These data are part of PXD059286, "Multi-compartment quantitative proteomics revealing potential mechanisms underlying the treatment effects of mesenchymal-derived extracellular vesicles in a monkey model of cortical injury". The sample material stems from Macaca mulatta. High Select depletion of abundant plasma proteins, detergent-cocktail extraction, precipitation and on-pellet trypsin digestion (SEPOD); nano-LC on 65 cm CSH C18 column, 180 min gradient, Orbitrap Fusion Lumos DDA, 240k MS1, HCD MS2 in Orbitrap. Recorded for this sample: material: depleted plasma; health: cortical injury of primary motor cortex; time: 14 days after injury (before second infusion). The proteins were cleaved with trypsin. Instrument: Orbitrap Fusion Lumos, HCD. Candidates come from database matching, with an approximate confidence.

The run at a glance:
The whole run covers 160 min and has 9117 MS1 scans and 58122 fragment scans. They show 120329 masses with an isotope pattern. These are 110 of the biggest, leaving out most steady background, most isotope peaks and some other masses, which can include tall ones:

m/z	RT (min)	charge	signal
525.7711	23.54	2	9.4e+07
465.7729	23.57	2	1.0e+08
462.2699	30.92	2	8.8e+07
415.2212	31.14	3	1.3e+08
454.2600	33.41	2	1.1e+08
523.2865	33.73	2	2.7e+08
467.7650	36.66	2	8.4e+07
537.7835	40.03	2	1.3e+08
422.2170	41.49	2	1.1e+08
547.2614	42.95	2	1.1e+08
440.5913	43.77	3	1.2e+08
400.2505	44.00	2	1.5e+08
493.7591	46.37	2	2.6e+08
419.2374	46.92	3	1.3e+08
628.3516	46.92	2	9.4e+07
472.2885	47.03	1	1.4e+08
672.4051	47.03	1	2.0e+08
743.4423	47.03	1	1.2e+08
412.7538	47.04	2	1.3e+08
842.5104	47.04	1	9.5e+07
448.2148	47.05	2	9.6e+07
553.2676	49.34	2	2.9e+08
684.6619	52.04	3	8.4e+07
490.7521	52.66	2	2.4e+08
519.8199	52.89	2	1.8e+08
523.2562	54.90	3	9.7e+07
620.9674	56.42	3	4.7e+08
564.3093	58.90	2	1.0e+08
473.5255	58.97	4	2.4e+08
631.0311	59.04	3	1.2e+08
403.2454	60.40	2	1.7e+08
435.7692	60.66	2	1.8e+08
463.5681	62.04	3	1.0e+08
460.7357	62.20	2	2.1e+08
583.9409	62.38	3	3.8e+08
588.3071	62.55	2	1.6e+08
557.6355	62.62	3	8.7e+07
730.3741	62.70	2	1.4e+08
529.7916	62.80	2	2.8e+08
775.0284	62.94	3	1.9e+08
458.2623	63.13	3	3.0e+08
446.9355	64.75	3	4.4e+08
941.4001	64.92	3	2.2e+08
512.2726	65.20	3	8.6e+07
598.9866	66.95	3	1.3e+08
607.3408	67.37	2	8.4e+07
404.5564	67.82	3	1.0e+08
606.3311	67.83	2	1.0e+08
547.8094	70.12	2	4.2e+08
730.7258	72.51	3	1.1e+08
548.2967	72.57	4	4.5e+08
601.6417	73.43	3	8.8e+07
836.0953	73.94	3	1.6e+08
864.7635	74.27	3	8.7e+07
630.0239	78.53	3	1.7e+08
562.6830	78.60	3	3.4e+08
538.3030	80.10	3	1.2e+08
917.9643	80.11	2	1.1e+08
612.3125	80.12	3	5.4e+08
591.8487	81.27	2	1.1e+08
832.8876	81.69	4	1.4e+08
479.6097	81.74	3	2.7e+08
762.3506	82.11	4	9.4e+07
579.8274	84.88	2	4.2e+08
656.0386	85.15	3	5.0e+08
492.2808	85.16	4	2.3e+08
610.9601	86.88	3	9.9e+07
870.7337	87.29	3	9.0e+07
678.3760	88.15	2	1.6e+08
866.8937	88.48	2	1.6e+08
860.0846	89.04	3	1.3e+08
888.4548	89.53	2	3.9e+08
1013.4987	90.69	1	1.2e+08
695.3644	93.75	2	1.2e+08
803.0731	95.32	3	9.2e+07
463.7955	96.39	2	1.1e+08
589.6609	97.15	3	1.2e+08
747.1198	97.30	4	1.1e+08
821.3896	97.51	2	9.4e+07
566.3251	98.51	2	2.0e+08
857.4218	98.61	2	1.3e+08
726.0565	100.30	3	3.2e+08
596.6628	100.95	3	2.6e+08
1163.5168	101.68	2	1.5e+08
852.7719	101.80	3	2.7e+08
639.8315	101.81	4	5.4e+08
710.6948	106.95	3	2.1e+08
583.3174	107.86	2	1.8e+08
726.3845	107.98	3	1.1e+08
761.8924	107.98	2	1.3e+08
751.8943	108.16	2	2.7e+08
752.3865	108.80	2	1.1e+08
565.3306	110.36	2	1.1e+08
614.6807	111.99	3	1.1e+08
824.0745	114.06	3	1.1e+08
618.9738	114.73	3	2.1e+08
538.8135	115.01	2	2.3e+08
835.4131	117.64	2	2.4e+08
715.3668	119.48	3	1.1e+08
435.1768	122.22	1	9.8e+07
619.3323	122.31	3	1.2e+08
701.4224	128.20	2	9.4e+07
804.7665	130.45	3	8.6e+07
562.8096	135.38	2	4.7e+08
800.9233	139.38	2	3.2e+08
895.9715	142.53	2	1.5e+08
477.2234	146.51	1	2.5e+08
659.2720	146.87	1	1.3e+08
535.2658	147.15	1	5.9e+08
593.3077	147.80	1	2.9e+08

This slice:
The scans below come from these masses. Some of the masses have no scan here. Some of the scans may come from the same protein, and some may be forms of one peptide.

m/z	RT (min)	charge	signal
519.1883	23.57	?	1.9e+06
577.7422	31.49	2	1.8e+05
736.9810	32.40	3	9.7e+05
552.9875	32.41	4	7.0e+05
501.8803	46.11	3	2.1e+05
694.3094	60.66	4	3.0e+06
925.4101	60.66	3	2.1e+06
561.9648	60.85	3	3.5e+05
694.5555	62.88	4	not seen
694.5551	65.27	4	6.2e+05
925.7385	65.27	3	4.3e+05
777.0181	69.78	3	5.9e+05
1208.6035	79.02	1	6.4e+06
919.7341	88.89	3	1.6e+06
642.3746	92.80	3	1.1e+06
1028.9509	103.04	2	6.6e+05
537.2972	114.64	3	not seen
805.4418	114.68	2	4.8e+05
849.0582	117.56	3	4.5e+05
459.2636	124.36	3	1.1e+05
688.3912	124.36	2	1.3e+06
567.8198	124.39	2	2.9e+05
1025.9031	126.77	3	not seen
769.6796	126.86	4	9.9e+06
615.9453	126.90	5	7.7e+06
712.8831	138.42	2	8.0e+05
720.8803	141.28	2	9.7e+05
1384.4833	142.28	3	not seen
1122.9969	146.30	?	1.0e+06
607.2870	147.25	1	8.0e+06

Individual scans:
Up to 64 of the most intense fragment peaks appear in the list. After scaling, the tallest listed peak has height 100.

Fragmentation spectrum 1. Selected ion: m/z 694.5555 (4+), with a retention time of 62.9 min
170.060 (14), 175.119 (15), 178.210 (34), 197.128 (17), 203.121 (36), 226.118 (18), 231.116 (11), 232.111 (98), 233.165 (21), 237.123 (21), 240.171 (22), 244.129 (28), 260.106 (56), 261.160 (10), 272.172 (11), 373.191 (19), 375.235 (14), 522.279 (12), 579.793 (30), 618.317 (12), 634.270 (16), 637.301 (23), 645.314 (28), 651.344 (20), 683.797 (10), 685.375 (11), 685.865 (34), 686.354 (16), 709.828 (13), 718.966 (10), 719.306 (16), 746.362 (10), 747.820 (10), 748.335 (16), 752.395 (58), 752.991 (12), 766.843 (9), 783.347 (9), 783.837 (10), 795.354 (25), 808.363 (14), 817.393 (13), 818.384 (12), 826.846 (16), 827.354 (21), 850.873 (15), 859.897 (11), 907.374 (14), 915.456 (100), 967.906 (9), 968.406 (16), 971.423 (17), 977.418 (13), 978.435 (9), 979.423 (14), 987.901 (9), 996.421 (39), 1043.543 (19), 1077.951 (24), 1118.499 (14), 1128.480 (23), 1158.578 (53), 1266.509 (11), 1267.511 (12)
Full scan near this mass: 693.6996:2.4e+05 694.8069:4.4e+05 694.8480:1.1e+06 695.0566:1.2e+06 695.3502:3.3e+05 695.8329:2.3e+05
Candidate peptides:
#1 C[Carbamidomethyl]VLFTYGGC[Carbamidomethyl]QGNGN[Deamidated]KFYSEKEC[Carbamidomethyl]R, probability 0.55
#2 C[Carbamidomethyl]VLFTYGGC[Carbamidomethyl]QGN[Deamidated]GNKFYSEKEC[Carbamidomethyl]R, probability 0.40
The doubt is over which residue is modified.
Matched peaks, assuming the first:
175.119  y1
232.111  a2
260.106  b2
373.191  b3
709.828  y11 2+
718.966  y18 3+
719.306  y18 3+ 13C
766.843  y12 2+
795.354  y13 2+
808.363  y6
850.873  y14-NH3 2+
967.906  y16 2+
968.406  y16 2+ 13C
971.423  y7
987.901  y17-NH3 2+
996.421  y17 2+
1077.951  y18 2+
1118.499  y8
1128.480  y19 2+

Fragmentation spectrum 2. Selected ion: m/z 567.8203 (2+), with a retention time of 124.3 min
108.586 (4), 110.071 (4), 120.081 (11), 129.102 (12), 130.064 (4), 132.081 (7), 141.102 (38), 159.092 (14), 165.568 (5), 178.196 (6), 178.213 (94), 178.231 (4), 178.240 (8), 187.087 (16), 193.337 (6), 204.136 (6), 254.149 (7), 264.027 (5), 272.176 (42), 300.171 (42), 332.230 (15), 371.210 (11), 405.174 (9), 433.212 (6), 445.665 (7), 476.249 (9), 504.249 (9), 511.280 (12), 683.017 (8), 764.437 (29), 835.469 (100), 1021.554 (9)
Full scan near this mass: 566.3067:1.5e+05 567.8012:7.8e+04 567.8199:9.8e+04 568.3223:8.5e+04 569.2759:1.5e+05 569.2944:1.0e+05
Candidate peptides:
#1 LWAFDAVKGK, probability 0.99
Matched peaks:
120.081  F immonium
129.102  y1-H2O
159.092  W immonium
204.136  y2
272.176  a2
300.171  b2
332.230  y3
371.210  b3
433.212  int FDAV
511.280  y9 2+
764.437  y7
835.469  y8
1021.554  y9

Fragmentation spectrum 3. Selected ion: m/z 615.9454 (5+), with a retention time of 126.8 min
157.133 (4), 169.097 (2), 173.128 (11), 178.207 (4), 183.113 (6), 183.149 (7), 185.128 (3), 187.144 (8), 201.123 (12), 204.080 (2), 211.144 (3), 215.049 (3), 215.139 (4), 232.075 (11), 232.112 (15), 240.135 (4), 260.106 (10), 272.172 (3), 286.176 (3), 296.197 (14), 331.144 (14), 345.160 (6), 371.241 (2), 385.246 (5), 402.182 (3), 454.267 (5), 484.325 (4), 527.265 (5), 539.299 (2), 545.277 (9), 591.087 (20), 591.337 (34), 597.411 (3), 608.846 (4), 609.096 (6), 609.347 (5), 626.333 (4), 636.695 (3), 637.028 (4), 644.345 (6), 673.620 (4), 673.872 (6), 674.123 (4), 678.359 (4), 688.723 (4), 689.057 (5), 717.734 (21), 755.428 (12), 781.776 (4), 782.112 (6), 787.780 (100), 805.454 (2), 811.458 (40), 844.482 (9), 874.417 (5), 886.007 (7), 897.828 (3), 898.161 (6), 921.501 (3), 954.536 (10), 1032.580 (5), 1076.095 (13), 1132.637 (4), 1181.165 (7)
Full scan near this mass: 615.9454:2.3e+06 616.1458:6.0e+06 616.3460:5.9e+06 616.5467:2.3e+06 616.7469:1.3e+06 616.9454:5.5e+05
Candidate peptides:
#1 VTLAC[Carbamidomethyl]VAPLSGVHFQLWRGEKELLVPR, probability 0.75
#2 something else, probability 0.25
Matched peaks:
157.133  int LA-CO
169.097  int AP
173.128  a2
183.113  b2-H2O
183.149  int PL-CO
185.128  int LA
187.144  int TL-CO
201.123  b2
204.080  int AC[Carbamidomethyl]-CO
211.144  int PL
215.139  int TL
232.075  int AC[Carbamidomethyl]
232.112  int C[Carbamidomethyl]V-CO
260.106  int C[Carbamidomethyl]V
272.172  y2
286.176  int TLA
296.197  b3-H2O
331.144  int AC[Carbamidomethyl]V
345.160  int LAC[Carbamidomethyl]
371.241  y3
385.246  b4
402.182  int AC[Carbamidomethyl]VA
454.267  int PLSGV
484.325  y4
527.265  b5-H2O
545.277  b5
597.411  y5
626.333  b6-H2O
636.695  y15 3+
637.028  y15 3+ 13C
644.345  b6
688.723  y17 3+
689.057  y17 3+ 13C
717.734  y18 3+
755.428  y19 3+
787.780  y20 3+
811.458  y21 3+
844.482  y22 3+
886.007  y14 2+
897.828  y23 3+
898.161  y23 3+ 13C
921.501  y24 3+
954.536  y15 2+
1032.580  y17 2+
1076.095  y18 2+
1132.637  y19 2+
1181.165  y20 2+

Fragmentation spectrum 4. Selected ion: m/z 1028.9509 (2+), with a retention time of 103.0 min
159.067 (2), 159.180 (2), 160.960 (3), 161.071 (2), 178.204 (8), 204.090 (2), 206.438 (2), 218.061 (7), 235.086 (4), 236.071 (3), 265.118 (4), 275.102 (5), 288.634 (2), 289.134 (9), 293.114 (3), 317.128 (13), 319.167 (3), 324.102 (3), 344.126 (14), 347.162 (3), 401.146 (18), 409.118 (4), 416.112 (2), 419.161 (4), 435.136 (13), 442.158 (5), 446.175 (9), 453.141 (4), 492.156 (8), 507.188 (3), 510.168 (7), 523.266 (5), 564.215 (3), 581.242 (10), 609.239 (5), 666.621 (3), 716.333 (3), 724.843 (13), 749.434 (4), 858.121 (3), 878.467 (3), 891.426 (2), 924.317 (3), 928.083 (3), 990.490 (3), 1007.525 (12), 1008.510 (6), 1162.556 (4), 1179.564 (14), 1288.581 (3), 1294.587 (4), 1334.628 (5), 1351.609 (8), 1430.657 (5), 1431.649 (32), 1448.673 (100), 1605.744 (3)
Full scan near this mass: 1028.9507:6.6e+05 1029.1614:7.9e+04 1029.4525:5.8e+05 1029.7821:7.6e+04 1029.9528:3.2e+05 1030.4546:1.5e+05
Candidate peptides:
#1 EYC[Carbamidomethyl]GVPGDGDEELLRFSN, probability 0.99
Matched peaks:
218.061  int C[Carbamidomethyl]G
265.118  a2
275.102  b2-H2O
293.114  b2
317.128  int C[Carbamidomethyl]GV
324.102  int YC[Carbamidomethyl]
435.136  b3-H2O
442.158  int PGDGD
453.141  b3
492.156  b4-H2O
510.168  b4
523.266  y4
581.242  a5
609.239  b5
716.333  y13-NH3 2+
724.843  y13 2+
749.434  y6
878.467  y7
990.490  y8-NH3
1007.525  y8
1162.556  y10-NH3
1179.564  y10
1294.587  y11
1351.609  y12
1430.657  y13-H2O
1431.649  y13-NH3
1448.673  y13

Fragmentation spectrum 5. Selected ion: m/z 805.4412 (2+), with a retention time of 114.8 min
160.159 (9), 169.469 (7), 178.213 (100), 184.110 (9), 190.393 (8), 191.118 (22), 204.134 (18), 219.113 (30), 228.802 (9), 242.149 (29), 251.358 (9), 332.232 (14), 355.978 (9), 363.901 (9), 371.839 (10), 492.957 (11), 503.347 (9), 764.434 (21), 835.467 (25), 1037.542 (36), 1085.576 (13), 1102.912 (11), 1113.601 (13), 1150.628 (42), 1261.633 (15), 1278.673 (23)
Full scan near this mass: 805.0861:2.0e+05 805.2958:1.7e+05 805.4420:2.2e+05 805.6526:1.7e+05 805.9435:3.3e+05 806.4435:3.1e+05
Compared with scan 2, the neutral mass is about 475.24 Da heavier. The peaks in common include that scan's y2, y3, y7 and y8.
Candidate peptides:
#1 AFIQLW[Oxidation]AFDAVKGK, probability 0.90
Matched peaks:
191.118  a2
204.134  y2
219.113  b2
242.149  int IQ
332.232  y3
764.434  y7
835.467  y8
1037.542  y9
1150.628  y10
1261.633  b11-NH3

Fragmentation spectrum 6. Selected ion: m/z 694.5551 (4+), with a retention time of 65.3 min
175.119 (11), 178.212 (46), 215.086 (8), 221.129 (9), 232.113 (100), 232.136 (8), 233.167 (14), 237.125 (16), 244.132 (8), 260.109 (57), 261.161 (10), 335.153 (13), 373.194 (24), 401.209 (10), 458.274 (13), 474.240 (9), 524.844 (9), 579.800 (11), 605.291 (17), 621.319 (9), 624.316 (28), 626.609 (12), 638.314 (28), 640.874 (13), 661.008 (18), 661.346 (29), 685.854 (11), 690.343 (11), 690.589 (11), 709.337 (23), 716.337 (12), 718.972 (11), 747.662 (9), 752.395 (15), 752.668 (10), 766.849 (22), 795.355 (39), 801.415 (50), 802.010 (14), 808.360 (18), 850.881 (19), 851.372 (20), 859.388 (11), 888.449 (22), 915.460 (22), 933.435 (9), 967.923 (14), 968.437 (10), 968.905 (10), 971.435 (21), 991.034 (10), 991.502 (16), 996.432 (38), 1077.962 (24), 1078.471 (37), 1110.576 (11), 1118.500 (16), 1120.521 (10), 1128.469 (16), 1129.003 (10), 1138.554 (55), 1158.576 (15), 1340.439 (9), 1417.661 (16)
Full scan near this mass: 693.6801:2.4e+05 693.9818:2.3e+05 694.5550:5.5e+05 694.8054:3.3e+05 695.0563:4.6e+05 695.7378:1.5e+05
Candidate peptides:
#1 C[Carbamidomethyl]VLFTYGGC[Carbamidomethyl]QGN[Deamidated]GNKFYSEKEC[Carbamidomethyl]R, probability 0.99
Matched peaks:
175.119  y1
232.113  a2
233.167  int LF-CO
260.109  b2
261.161  int LF
335.153  y2
373.194  b3
621.319  b5
626.609  y15 3+
709.337  y11 2+
718.972  y18 3+
752.668  y19 3+
766.849  y12 2+
795.355  y13 2+
808.360  y6
850.881  y14-NH3 2+
859.388  y14 2+
967.923  y16 2+
971.435  y7
996.432  y17 2+
1077.962  y18 2+
1078.471  y18 2+ 13C
1118.500  y8
1128.469  y19 2+
1417.661  y11

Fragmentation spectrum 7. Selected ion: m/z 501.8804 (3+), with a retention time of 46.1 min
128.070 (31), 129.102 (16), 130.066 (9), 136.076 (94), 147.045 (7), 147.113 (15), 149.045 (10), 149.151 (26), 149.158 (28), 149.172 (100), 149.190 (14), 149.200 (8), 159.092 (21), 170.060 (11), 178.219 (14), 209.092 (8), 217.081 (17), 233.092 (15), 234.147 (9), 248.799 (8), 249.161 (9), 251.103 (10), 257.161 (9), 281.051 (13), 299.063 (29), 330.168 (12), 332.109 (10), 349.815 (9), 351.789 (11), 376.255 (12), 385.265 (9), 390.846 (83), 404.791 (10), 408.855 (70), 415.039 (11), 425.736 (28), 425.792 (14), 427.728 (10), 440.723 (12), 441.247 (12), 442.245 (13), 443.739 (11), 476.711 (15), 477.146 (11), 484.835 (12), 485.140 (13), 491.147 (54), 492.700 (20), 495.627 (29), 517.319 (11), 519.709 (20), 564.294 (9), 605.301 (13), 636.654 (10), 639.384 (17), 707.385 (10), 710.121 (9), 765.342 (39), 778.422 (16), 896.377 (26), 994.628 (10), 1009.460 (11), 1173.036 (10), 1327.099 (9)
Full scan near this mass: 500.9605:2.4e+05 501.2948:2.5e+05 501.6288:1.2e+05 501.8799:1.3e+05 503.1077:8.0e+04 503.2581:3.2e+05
Candidate peptides:
#1 YDSELMC[Carbamidomethyl]YAHSK, probability 0.98
Matched peaks:
129.102  y1-H2O
136.076  Y immonium
147.113  y1
234.147  y2
251.103  a2
442.245  y4
605.301  y5
765.342  y6
896.377  y7
1009.460  y8

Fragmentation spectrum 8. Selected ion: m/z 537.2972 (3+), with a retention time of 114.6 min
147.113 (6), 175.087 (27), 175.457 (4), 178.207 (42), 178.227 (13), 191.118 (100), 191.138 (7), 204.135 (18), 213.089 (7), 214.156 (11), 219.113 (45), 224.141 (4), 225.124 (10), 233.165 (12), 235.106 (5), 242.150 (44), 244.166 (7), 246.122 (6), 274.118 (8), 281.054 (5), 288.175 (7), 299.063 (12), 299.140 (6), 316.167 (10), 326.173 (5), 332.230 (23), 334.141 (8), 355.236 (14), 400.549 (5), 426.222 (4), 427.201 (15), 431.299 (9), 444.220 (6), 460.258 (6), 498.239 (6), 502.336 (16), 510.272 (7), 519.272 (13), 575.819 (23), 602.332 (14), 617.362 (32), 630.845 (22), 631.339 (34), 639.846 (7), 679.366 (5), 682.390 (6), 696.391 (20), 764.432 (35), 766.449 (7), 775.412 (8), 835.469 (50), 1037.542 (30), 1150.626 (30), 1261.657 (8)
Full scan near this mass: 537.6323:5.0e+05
Same neutral mass as scan 5, at another charge and at about the same time. The peaks in common include that scan's b2, y2, y3, y7, y8, y9 and y10.
Candidate peptides:
#1 AFIQLW[Oxidation]AFDAVKGK, probability 0.90
Matched peaks:
147.113  y1
191.118  a2
204.135  y2
214.156  int IQ-CO
219.113  b2
242.150  int IQ
246.122  int W[Oxidation]A-CO
274.118  int W[Oxidation]A
316.167  int LW[Oxidation]
332.230  y3
334.141  int AFD
355.236  int IQL
431.299  y4
460.258  b4
502.336  y5
510.272  y9-H2O 2+
519.272  y9 2+
575.819  y10 2+
617.362  y6
630.845  y11-H2O 2+
631.339  y11-NH3 2+
639.846  y11 2+
696.391  y12 2+
764.432  y7
775.412  b6
835.469  y8
1037.542  y9
1150.626  y10
1261.657  y11-NH3

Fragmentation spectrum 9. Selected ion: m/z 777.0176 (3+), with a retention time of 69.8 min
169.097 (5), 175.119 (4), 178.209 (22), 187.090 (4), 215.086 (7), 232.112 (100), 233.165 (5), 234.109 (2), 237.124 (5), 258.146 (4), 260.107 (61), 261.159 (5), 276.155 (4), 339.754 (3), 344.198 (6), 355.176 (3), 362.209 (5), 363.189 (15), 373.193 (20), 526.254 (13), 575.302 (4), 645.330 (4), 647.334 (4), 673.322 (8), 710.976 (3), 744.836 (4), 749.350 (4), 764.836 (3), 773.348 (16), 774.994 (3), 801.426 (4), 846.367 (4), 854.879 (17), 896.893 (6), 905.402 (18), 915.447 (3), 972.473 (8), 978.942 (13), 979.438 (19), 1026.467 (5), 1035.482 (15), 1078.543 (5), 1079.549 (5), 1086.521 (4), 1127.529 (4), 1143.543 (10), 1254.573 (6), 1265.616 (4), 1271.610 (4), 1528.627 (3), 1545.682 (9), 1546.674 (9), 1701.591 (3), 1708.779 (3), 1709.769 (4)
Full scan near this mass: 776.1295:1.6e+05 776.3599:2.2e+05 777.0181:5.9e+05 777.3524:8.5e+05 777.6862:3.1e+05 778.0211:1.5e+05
Against scan 6, this peptide measures about 446.16 Da lighter. Shared peaks include scan 6's b2 and b3. Moved by the same mass, divided by the ion's charge: that scan's y16 2+ to 744.836 (y13 2+ here), y17 2+ to 773.348 (y14 2+ here), y18 2+ to 854.879 (y15 2+ here), y19 2+ to 905.402 (y16 2+ here).
Candidate peptides:
#1 C[Carbamidomethyl]VLFTYGGC[Carbamidomethyl]QGNGNKFYSEK, probability 0.99
Matched peaks:
232.112  a2
233.165  int LF-CO
258.146  y2-H2O
260.107  b2
261.159  int LF
276.155  y2
344.198  int LFT-H2O
355.176  b3-H2O
362.209  int LFT
363.189  y3
373.193  b3
526.254  y4
673.322  y5
744.836  y13 2+
764.836  y14-NH3 2+
773.348  y14 2+
801.426  y6
846.367  y15-NH3 2+
854.879  y15 2+
896.893  y16-NH3 2+
905.402  y16 2+
915.447  y7
972.473  y8
978.942  y17 2+
979.438  y17 2+ 13C
1026.467  y18-H2O 2+
1035.482  y18 2+
1086.521  y9
1143.543  y10
1254.573  y11-NH3
1271.610  y11
1528.627  b14
1545.682  y14
1546.674  y14 13C
1708.779  y15
1709.769  y15 13C

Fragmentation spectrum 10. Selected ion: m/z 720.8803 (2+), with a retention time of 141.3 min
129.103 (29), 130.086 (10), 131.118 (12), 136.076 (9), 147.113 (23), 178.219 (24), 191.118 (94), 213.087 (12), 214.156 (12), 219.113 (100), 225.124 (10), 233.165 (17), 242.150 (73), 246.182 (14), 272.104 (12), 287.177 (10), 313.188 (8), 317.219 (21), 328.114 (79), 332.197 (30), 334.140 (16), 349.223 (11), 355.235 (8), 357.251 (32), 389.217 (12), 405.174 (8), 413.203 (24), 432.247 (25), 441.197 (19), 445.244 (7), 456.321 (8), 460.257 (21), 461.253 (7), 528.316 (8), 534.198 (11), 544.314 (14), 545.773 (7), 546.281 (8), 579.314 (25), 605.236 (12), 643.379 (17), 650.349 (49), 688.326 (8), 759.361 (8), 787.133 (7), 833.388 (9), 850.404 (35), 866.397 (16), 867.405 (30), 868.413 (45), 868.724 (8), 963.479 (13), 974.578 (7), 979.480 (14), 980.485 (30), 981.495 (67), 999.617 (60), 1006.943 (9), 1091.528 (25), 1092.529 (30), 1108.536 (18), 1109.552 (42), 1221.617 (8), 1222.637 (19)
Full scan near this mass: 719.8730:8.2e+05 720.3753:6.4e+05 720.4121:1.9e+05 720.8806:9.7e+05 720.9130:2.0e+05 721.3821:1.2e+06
Compared with scan 5, the neutral mass is about 169.12 Da lighter. The peaks in common include that scan's b2. Moved by the same mass: that scan's y9 to 868.413 (y7 here), y10 to 981.495 (y8 here).
Candidate peptides:
#1 AFIQLW[Dioxidation]AFDAVK, probability 0.90
Matched peaks:
129.103  y1-H2O
130.086  y1-NH3
147.113  y1
191.118  a2
214.156  int IQ-CO
219.113  b2
242.150  int IQ
246.182  y2
317.219  y3
332.197  b3
334.140  int AFD
355.235  int IQL
389.217  int FIQ
405.174  int AFDA
432.247  y4
460.257  b4
546.281  y9-H2O 2+
579.314  y5
650.349  y6
850.404  y7-H2O
868.413  y7
981.495  y8
1092.529  y9-NH3
1109.552  y9
1222.637  y10

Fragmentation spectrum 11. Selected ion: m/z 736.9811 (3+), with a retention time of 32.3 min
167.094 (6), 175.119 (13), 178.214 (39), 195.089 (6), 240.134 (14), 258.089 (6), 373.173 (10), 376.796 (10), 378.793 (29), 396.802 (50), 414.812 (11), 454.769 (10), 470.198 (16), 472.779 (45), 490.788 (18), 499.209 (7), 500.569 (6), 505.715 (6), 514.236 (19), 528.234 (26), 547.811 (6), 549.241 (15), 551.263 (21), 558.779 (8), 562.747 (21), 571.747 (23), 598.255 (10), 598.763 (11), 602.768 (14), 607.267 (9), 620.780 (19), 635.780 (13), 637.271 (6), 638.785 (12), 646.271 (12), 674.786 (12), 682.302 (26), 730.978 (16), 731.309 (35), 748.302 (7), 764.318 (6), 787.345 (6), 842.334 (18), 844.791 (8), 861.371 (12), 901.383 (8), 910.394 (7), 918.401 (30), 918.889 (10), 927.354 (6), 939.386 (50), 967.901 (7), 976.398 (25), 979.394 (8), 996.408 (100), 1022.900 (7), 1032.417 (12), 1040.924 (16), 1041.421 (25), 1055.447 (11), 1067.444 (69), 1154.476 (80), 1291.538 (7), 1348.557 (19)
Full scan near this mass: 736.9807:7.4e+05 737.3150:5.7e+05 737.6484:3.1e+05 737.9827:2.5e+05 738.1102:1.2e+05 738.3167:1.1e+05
Candidate peptides:
#1 KEDSC[Carbamidomethyl]QLGHSAGPC[Carbamidomethyl]MGMTSR, probability 0.99
Matched peaks:
167.094  int GH-CO
175.119  y1
195.089  int GH
240.134  b2-H2O
258.089  int PC[Carbamidomethyl]
373.173  b3
470.198  y8 2+
528.234  b9 2+
551.263  y5
562.747  b10-H2O 2+
571.747  b10 2+
598.255  b11-H2O 2+
607.267  b11 2+
635.780  b12 2+
637.271  y12-H2O 2+
646.271  y12 2+
674.786  y13 2+
682.302  y6
730.978  parent-H2O 3+
731.309  parent-H2O 3+ 13C
748.302  b6
764.318  b14 2+
842.334  y7
861.371  b7
901.383  b8-NH3
918.401  b8
918.889  y17 2+
939.386  y8
976.398  y18 2+
996.408  y9
1032.417  y19-NH3 2+
1040.924  y19 2+
1041.421  y19 2+ 13C
1055.447  b9
1067.444  y10
1154.476  y11
1291.538  y12
1348.557  y13

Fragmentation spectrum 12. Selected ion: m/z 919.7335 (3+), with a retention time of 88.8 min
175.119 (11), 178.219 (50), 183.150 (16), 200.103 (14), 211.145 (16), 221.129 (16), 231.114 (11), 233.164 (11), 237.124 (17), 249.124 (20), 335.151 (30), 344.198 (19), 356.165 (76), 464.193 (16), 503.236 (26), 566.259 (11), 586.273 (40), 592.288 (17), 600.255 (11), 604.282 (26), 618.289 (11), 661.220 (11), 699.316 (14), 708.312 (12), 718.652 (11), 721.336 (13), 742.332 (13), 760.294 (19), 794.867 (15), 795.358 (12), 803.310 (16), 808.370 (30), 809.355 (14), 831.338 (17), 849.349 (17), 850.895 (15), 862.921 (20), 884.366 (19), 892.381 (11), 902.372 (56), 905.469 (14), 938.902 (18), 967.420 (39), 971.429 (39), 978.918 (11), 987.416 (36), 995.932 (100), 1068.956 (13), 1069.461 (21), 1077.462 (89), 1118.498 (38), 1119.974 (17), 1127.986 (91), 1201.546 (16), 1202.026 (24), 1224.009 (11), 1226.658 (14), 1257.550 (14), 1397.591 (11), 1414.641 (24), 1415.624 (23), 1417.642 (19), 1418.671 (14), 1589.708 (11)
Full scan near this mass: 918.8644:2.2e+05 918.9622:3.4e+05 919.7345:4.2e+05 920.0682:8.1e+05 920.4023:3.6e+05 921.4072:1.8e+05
Relative to scan 6, the neutral mass is about 18.01 Da lighter. The peaks in common include scan 6's y1, y2, y6, y7 and y8.
Candidate peptides:
#1 C[Pyro-carbamidomethyl]VLFTYGGC[Carbamidomethyl]QGNGNKFYSEKEC[Carbamidomethyl]R, probability 0.70
#2 something else, probability 0.30
Matched peaks:
175.119  y1
221.129  int FT-CO
231.114  int FT-H2O
249.124  int FT
335.151  y2
356.165  b3
464.193  y3
503.236  b4
586.273  b5-H2O
592.288  y4
604.282  b5
721.336  y5
794.867  y13 2+
808.370  y6
938.902  y15 2+
967.420  y16 2+
971.429  y7
987.416  y17-NH3 2+
995.932  y17 2+
1068.956  y18-NH3 2+
1069.461  y18-NH3 2+ 13C
1077.462  y18 2+
1118.498  y8
1127.986  y19 2+

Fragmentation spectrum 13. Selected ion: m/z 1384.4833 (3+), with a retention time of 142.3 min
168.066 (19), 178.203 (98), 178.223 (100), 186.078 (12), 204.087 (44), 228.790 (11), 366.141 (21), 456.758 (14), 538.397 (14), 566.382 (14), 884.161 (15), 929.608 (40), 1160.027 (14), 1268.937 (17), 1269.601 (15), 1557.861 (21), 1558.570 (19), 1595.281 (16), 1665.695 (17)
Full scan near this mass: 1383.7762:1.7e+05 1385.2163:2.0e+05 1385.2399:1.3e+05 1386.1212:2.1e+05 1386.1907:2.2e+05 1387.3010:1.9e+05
Candidate peptides: unidentified

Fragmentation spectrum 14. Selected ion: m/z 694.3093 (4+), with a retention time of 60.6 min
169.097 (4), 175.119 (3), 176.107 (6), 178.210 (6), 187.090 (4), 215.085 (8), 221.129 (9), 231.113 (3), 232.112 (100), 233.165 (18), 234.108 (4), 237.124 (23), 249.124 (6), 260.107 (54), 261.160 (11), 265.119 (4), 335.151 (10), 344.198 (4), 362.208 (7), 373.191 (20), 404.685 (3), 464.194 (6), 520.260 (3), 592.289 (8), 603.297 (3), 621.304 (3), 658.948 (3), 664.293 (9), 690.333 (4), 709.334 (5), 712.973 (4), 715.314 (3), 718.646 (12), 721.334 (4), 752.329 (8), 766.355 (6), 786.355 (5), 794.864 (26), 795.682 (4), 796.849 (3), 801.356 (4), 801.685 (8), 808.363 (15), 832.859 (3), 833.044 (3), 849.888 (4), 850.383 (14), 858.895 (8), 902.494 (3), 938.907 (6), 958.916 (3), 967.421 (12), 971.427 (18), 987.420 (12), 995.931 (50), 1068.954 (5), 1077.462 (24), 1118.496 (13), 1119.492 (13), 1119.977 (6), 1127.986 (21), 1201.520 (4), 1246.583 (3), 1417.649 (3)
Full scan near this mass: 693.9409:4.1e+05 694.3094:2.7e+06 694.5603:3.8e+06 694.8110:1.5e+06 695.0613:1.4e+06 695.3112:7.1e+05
Relative to scan 6, this peptide measures about 0.98 Da lighter. Shared peaks include scan 6's b5, y1, y2, y6, y7, y8, y11 and y11 2+. Shifted by that mass, divided by the ion's charge: that scan's y12 2+ to 766.355, y13 2+ to 794.864, y14 2+ to 858.895, y16 2+ to 967.421, y17 2+ to 995.931.
Candidate peptides:
#1 C[Carbamidomethyl]VLFTYGGC[Carbamidomethyl]QGNGNKFYSEKEC[Carbamidomethyl]R, probability 0.99
Matched peaks:
175.119  y1
221.129  int FT-CO
231.113  int FT-H2O
232.112  a2
233.165  int LF-CO
237.124  int TY-CO
249.124  int FT
260.107  b2
261.160  int LF
265.119  int TY
335.151  y2
344.198  int LFT-H2O
362.208  int LFT
373.191  b3
404.685  y6 2+
464.194  y3
520.260  b4
592.289  y4
603.297  b5-H2O
621.304  b5
664.293  y17 3+
709.334  y11 2+
718.646  y18 3+
721.334  y5
752.329  y19 3+
766.355  y12 2+
786.355  y13-NH3 2+
794.864  y13 2+
801.356  y20 3+
801.685  y20 3+ 13C
808.363  y6
849.888  y14-H2O 2+
850.383  y14-NH3 2+
858.895  y14 2+
938.907  y15 2+
967.421  y16 2+
971.427  y7
987.420  y17-NH3 2+
995.931  y17 2+
1068.954  y18-NH3 2+
1077.462  y18 2+
1118.496  y8
1119.492  y8 13C
1127.986  y19 2+
1201.520  y20 2+
1246.583  y9
1417.649  y11

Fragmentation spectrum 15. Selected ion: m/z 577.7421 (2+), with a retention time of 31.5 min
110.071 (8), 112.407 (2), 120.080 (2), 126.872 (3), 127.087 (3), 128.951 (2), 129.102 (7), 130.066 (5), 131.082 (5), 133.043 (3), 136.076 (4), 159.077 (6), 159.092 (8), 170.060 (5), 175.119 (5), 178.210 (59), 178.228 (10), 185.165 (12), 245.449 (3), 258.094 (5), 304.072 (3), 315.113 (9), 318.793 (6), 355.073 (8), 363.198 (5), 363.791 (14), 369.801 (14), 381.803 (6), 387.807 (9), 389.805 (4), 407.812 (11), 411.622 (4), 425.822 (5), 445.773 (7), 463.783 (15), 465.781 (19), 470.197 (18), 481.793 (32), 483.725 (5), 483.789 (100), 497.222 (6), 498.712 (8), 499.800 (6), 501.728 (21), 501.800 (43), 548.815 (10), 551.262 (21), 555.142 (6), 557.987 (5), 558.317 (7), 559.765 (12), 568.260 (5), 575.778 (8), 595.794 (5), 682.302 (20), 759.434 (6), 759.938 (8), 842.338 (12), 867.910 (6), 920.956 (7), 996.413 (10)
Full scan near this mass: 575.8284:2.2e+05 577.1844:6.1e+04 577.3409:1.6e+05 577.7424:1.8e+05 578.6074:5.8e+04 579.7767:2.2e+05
Compared with scan 11, the neutral mass is about 1054.45 Da lighter. Shared peaks include scan 11's y1, y5, y6, y7, y8 2+ and y9.
Candidate peptides:
#1 SAGPC[Carbamidomethyl]MGMTSR, probability 0.99
Matched peaks:
131.082  a2
133.043  C(cam) immonium
159.077  b2
175.119  y1
363.198  y3
470.197  y8 2+
498.712  y9 2+
551.262  y5
682.302  y6
842.338  y7
996.413  y9

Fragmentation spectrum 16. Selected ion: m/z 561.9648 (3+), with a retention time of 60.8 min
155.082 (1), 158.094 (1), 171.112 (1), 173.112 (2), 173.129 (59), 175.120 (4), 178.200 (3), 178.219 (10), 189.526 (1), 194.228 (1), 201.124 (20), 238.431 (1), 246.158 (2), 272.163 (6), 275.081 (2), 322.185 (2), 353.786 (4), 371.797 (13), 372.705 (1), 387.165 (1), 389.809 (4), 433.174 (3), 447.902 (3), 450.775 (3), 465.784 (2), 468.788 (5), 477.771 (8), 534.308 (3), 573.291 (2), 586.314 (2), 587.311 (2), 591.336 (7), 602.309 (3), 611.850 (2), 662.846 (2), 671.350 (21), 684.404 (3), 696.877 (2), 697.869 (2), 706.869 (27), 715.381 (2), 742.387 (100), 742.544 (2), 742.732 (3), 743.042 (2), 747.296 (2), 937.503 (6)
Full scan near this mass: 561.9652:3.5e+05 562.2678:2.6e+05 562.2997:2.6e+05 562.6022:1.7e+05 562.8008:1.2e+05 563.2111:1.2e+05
Candidate peptides:
#1 TVAAC[Carbamidomethyl]NLPIVRGPC[Carbamidomethyl]R, probability 0.99
Matched peaks:
155.082  int GP
158.094  y1-NH3
171.112  int VA
173.129  a2
175.120  y1
201.124  b2
272.163  b3
275.081  int C[Carbamidomethyl]N
372.705  y6 2+
477.771  y8 2+
534.308  y9 2+
591.336  y10 2+
671.350  y11 2+
706.869  y12 2+
742.387  y13 2+
937.503  y8-NH3

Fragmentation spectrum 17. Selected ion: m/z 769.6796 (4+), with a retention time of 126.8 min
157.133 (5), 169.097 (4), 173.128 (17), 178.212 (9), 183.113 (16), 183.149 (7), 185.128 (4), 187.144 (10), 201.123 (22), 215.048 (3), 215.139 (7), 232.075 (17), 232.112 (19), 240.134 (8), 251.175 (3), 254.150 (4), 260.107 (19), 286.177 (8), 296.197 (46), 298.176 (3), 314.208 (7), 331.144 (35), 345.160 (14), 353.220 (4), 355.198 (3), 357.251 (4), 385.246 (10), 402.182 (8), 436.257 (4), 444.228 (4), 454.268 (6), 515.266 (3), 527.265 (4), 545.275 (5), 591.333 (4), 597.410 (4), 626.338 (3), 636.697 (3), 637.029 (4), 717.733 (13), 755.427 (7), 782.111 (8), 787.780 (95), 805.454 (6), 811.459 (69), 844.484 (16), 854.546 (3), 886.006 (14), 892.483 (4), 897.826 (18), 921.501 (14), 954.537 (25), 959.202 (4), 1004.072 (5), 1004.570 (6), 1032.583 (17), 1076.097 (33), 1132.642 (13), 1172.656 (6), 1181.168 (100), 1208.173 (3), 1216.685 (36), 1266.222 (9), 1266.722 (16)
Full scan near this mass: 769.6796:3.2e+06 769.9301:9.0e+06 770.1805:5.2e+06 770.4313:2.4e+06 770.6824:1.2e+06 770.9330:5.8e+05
Candidate peptides:
#1 VTLAC[Carbamidomethyl]VAPLSGVHFQLWRGEKELLVPR, probability 0.75
#2 something else, probability 0.25
Matched peaks:
157.133  int LA-CO
169.097  int AP
173.128  a2
183.113  b2-H2O
185.128  int LA
187.144  int TL-CO
201.123  b2
215.139  int TL
232.075  int AC[Carbamidomethyl]
232.112  int C[Carbamidomethyl]V-CO
260.107  int C[Carbamidomethyl]V
286.177  int TLA
296.197  b3-H2O
298.176  int PLS
314.208  b3
331.144  int AC[Carbamidomethyl]V
345.160  int LAC[Carbamidomethyl]
355.198  int PLSG
357.251  a4
385.246  b4
402.182  int AC[Carbamidomethyl]VA
444.228  int LAC[Carbamidomethyl]V
454.268  int PLSGV
527.265  b5-H2O
545.275  b5
597.410  y5
626.338  b6-H2O
636.697  y15 3+
637.029  y15 3+ 13C
717.733  y18 3+
755.427  y19 3+
787.780  y20 3+
811.459  y21 3+
844.484  y22 3+
854.546  y7
886.006  y14 2+
897.826  y23 3+
921.501  y24 3+
954.537  y15 2+
959.202  y25 3+
1004.072  y16 2+
1004.570  y16 2+ 13C
1032.583  y17 2+
1076.097  y18 2+
1132.642  y19 2+
1172.656  y20-NH3 2+
1181.168  y20 2+
1208.173  y21-NH3 2+
1216.685  y21 2+
1266.222  y22 2+
1266.722  y22 2+ 13C

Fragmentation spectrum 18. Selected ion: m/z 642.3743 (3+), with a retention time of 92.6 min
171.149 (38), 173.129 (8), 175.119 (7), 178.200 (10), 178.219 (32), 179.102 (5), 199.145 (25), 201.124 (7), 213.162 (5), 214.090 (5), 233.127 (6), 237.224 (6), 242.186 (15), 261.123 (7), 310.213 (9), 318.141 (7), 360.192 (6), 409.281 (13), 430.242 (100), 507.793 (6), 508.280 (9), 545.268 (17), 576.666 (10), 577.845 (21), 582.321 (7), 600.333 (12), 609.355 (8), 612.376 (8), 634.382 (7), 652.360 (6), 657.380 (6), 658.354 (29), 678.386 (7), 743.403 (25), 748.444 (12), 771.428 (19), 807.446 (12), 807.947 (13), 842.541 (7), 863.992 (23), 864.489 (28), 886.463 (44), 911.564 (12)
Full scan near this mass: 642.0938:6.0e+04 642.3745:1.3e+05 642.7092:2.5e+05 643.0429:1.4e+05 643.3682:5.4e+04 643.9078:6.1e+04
Candidate peptides:
#1 VVLKGDVSLKDIIDPASR, probability 0.99
Matched peaks:
171.149  a2
173.129  int SL-CO
175.119  y1
199.145  b2
201.124  int SL
213.162  int VL
242.186  int LK
430.242  y4
545.268  y5
577.845  b11 2+
609.355  y17 3+
612.376  b6
634.382  b12 2+
657.380  y12 2+
658.354  y6
743.403  y14 2+
748.444  b14 2+
771.428  y7
807.446  y15 2+
807.947  y15 2+ 13C
863.992  y16 2+
864.489  y16 2+ 13C
886.463  y8
911.564  b9

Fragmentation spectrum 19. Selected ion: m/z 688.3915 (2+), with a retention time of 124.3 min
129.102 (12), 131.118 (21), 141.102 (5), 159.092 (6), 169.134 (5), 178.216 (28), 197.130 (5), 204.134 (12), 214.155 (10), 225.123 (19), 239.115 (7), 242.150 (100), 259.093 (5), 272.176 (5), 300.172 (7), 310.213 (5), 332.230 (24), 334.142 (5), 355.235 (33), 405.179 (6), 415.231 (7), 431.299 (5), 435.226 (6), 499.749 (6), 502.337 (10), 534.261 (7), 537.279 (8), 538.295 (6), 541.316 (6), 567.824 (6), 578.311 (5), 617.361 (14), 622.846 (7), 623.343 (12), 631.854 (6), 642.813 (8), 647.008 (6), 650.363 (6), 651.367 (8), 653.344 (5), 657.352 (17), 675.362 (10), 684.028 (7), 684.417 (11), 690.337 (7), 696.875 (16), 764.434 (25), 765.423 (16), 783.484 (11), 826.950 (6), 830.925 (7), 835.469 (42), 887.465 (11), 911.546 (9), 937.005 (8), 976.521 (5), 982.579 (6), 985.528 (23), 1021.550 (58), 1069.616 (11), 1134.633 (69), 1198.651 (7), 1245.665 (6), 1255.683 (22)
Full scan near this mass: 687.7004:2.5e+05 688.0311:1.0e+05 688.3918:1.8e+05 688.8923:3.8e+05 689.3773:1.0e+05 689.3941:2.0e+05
Compared with scan 2, this peptide measures about 241.14 Da heavier. The two peak together, so the shorter may have broken off the longer in the ion source. The peaks in common include scan 2's y2, y3, y7, y8 and y9. Moved by the same mass, divided by the ion's charge: scan 2's b2 to 541.316 (b4 here), y9 2+ to 631.854 (y11 2+ here).
Candidate peptides:
#1 IQLWAFDAVKGK, probability 0.99
Matched peaks:
129.102  y1-H2O
159.092  W immonium
204.134  y2
214.155  a2
225.123  b2-NH3
242.150  b2
272.176  int LW-CO
300.172  int LW
332.230  y3
334.142  int AFD
355.235  b3
405.179  int AFDA
431.299  y4
502.337  y5
541.316  b4
567.824  y10 2+
578.311  b10-NH3 2+
617.361  y6
622.846  y11-H2O 2+
623.343  y11-NH3 2+
631.854  y11 2+
764.434  y7
835.469  y8
1021.550  y9
1134.633  y10
1245.665  y11-NH3

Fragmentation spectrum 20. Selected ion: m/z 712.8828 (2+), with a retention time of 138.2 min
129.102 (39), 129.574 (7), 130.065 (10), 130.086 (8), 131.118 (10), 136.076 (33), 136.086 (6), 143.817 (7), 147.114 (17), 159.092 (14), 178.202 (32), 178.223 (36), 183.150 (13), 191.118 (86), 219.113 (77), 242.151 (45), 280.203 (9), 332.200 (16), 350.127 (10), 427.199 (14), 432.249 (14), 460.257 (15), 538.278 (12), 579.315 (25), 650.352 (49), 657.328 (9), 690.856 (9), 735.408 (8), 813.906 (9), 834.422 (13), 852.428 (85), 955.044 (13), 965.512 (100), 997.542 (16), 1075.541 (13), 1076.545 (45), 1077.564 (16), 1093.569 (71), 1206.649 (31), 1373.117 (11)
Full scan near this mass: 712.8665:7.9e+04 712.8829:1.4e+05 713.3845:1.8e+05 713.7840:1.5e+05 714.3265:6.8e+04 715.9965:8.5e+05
Against scan 5, this peptide measures about 185.12 Da lighter. Recurring here: scan 5's b2. Shifted by that mass: that scan's y3 to 147.114 (y1 here), y7 to 579.315 (y5 here), y8 to 650.352 (y6 here), y9 to 852.428 (y7 here), y10 to 965.512 (y8 here).
Candidate peptides:
#1 AFIQLW[Oxidation]AFDAVK, probability 0.90
Matched peaks:
129.102  y1-H2O
130.086  y1-NH3
147.114  y1
159.092  W immonium
191.118  a2
219.113  b2
242.151  int IQ
332.200  b3
432.249  y4
460.257  b4
538.278  y9-H2O 2+
579.315  y5
650.352  y6
834.422  y7-H2O
852.428  y7
965.512  y8
1076.545  y9-NH3
1093.569  y9
1206.649  y10

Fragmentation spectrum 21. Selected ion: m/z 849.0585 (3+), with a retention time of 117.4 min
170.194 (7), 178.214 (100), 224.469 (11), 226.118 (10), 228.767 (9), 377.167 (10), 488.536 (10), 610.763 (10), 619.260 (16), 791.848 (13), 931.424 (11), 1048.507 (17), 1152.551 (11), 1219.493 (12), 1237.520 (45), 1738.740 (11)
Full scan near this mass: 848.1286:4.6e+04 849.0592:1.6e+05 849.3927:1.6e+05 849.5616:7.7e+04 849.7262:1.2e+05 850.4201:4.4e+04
Candidate peptides:
#1 AQGFTEDSIVFLPQTDKC[Carbamidomethyl]MTEQ, probability 0.60
#2 something else, probability 0.40
Matched peaks:
377.167  y3
619.260  y10 2+
931.424  b9-H2O
1048.507  b10
1219.493  y10-H2O
1237.520  y10

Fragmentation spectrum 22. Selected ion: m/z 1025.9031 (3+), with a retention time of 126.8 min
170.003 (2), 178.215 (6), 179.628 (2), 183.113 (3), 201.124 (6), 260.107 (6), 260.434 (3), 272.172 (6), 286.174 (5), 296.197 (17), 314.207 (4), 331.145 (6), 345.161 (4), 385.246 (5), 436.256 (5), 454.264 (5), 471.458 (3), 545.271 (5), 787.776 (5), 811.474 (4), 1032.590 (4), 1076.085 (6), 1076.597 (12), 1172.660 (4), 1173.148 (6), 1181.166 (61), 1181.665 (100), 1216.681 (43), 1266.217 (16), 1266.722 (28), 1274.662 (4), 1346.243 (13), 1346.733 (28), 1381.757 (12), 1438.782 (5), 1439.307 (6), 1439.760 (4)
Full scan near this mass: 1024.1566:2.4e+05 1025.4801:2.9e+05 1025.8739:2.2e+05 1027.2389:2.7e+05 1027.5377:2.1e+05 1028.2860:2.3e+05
Candidate peptides:
#1 VTLAC[Carbamidomethyl]VAPLSGVHFQLWRGEKELLVPR, probability 0.40
#2 something else, probability 0.60
Matched peaks:
183.113  b2-H2O
201.124  b2
260.107  int C[Carbamidomethyl]V
272.172  y2
286.174  int TLA
296.197  b3-H2O
314.207  b3
331.145  int AC[Carbamidomethyl]V
345.161  int LAC[Carbamidomethyl]
385.246  b4
454.264  int PLSGV
545.271  b5
1032.590  y17 2+
1076.085  y18 2+
1172.660  y20-NH3 2+
1181.166  y20 2+
1181.665  y20 2+ 13C
1216.681  y21 2+
1266.217  y22 2+
1266.722  y22 2+ 13C
1346.243  y23 2+
1346.733  y23 2+ 13C
1381.757  y24 2+

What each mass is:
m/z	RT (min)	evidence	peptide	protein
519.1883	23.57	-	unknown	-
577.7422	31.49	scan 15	SAGPC[Carbamidomethyl]MGMTSR	Protein AMBP (G7NG46)
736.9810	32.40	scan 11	KEDSC[Carbamidomethyl]QLGHSAGPC[Carbamidomethyl]MGMTSR	Protein AMBP (G7NG46)
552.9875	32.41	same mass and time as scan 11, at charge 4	KEDSC[Carbamidomethyl]QLGHSAGPC[Carbamidomethyl]MGMTSR	Protein AMBP (G7NG46)
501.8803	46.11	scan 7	YDSELMC[Carbamidomethyl]YAHSK	Di-N-acetylchitobiase (G8F195)
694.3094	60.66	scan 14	C[Carbamidomethyl]VLFTYGGC[Carbamidomethyl]QGNGNKFYSEKEC[Carbamidomethyl]R	Protein AMBP (G7NG46)
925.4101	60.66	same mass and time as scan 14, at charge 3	C[Carbamidomethyl]VLFTYGGC[Carbamidomethyl]QGNGNKFYSEKEC[Carbamidomethyl]R	Protein AMBP (G7NG46)
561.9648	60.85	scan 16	TVAAC[Carbamidomethyl]NLPIVRGPC[Carbamidomethyl]R	Protein AMBP (G7NG46)
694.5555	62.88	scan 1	C[Carbamidomethyl]VLFTYGGC[Carbamidomethyl]QGNGN[Deamidated]KFYSEKEC[Carbamidomethyl]R (site uncertain)	Protein AMBP (G7NG46)
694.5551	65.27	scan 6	C[Carbamidomethyl]VLFTYGGC[Carbamidomethyl]QGN[Deamidated]GNKFYSEKEC[Carbamidomethyl]R	Protein AMBP (G7NG46)
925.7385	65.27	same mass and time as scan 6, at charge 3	C[Carbamidomethyl]VLFTYGGC[Carbamidomethyl]QGN[Deamidated]GNKFYSEKEC[Carbamidomethyl]R	Protein AMBP (G7NG46)
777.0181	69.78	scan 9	C[Carbamidomethyl]VLFTYGGC[Carbamidomethyl]QGNGNKFYSEK	Protein AMBP (G7NG46)
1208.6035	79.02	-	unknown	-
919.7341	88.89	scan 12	C[Pyro-carbamidomethyl]VLFTYGGC[Carbamidomethyl]QGNGNKFYSEKEC[Carbamidomethyl]R (uncertain)	Protein AMBP (G7NG46), if the peptide is right
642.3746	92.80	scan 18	VVLKGDVSLKDIIDPASR	Di-N-acetylchitobiase (G8F195)
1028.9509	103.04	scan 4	EYC[Carbamidomethyl]GVPGDGDEELLRFSN	Protein AMBP (G7NG46)
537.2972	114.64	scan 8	AFIQLW[Oxidation]AFDAVKGK	Protein AMBP (G7NG46)
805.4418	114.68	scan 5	AFIQLW[Oxidation]AFDAVKGK	Protein AMBP (G7NG46)
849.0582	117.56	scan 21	AQGFTEDSIVFLPQTDKC[Carbamidomethyl]MTEQ (uncertain)	Prostaglandin-H2 D-isomerase (G7NEV6), if the peptide is right
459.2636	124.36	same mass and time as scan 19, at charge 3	IQLWAFDAVKGK	Protein AMBP (G7NG46)
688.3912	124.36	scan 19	IQLWAFDAVKGK	Protein AMBP (G7NG46)
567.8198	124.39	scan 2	LWAFDAVKGK	Protein AMBP (G7NG46)
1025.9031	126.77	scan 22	VTLAC[Carbamidomethyl]VAPLSGVHFQLWRGEKELLVPR (only a guess)	-
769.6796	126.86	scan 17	VTLAC[Carbamidomethyl]VAPLSGVHFQLWRGEKELLVPR (uncertain)	-
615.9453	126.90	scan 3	VTLAC[Carbamidomethyl]VAPLSGVHFQLWRGEKELLVPR (uncertain)	-
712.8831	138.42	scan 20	AFIQLW[Oxidation]AFDAVK	Protein AMBP (G7NG46)
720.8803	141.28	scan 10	AFIQLW[Dioxidation]AFDAVK	Protein AMBP (G7NG46)
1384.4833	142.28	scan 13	unknown	-
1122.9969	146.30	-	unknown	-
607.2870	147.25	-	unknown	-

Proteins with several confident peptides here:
- Scans 1, 2, 4, 5, 6, 8, 9, 10, 11, 14, 15, 16, 19 and 20: 10 peptides of Protein AMBP (EGK_07399, G7NG46). These scans cover residues 227-246 and 283-352 of its 352 residues. Scan 12 may belong here too.
- Scans 7 and 18: 2 peptides of Di-N-acetylchitobiase (EGK_21572, G8F195). These scans cover residues 84-95 and 99-116 of its 382 residues.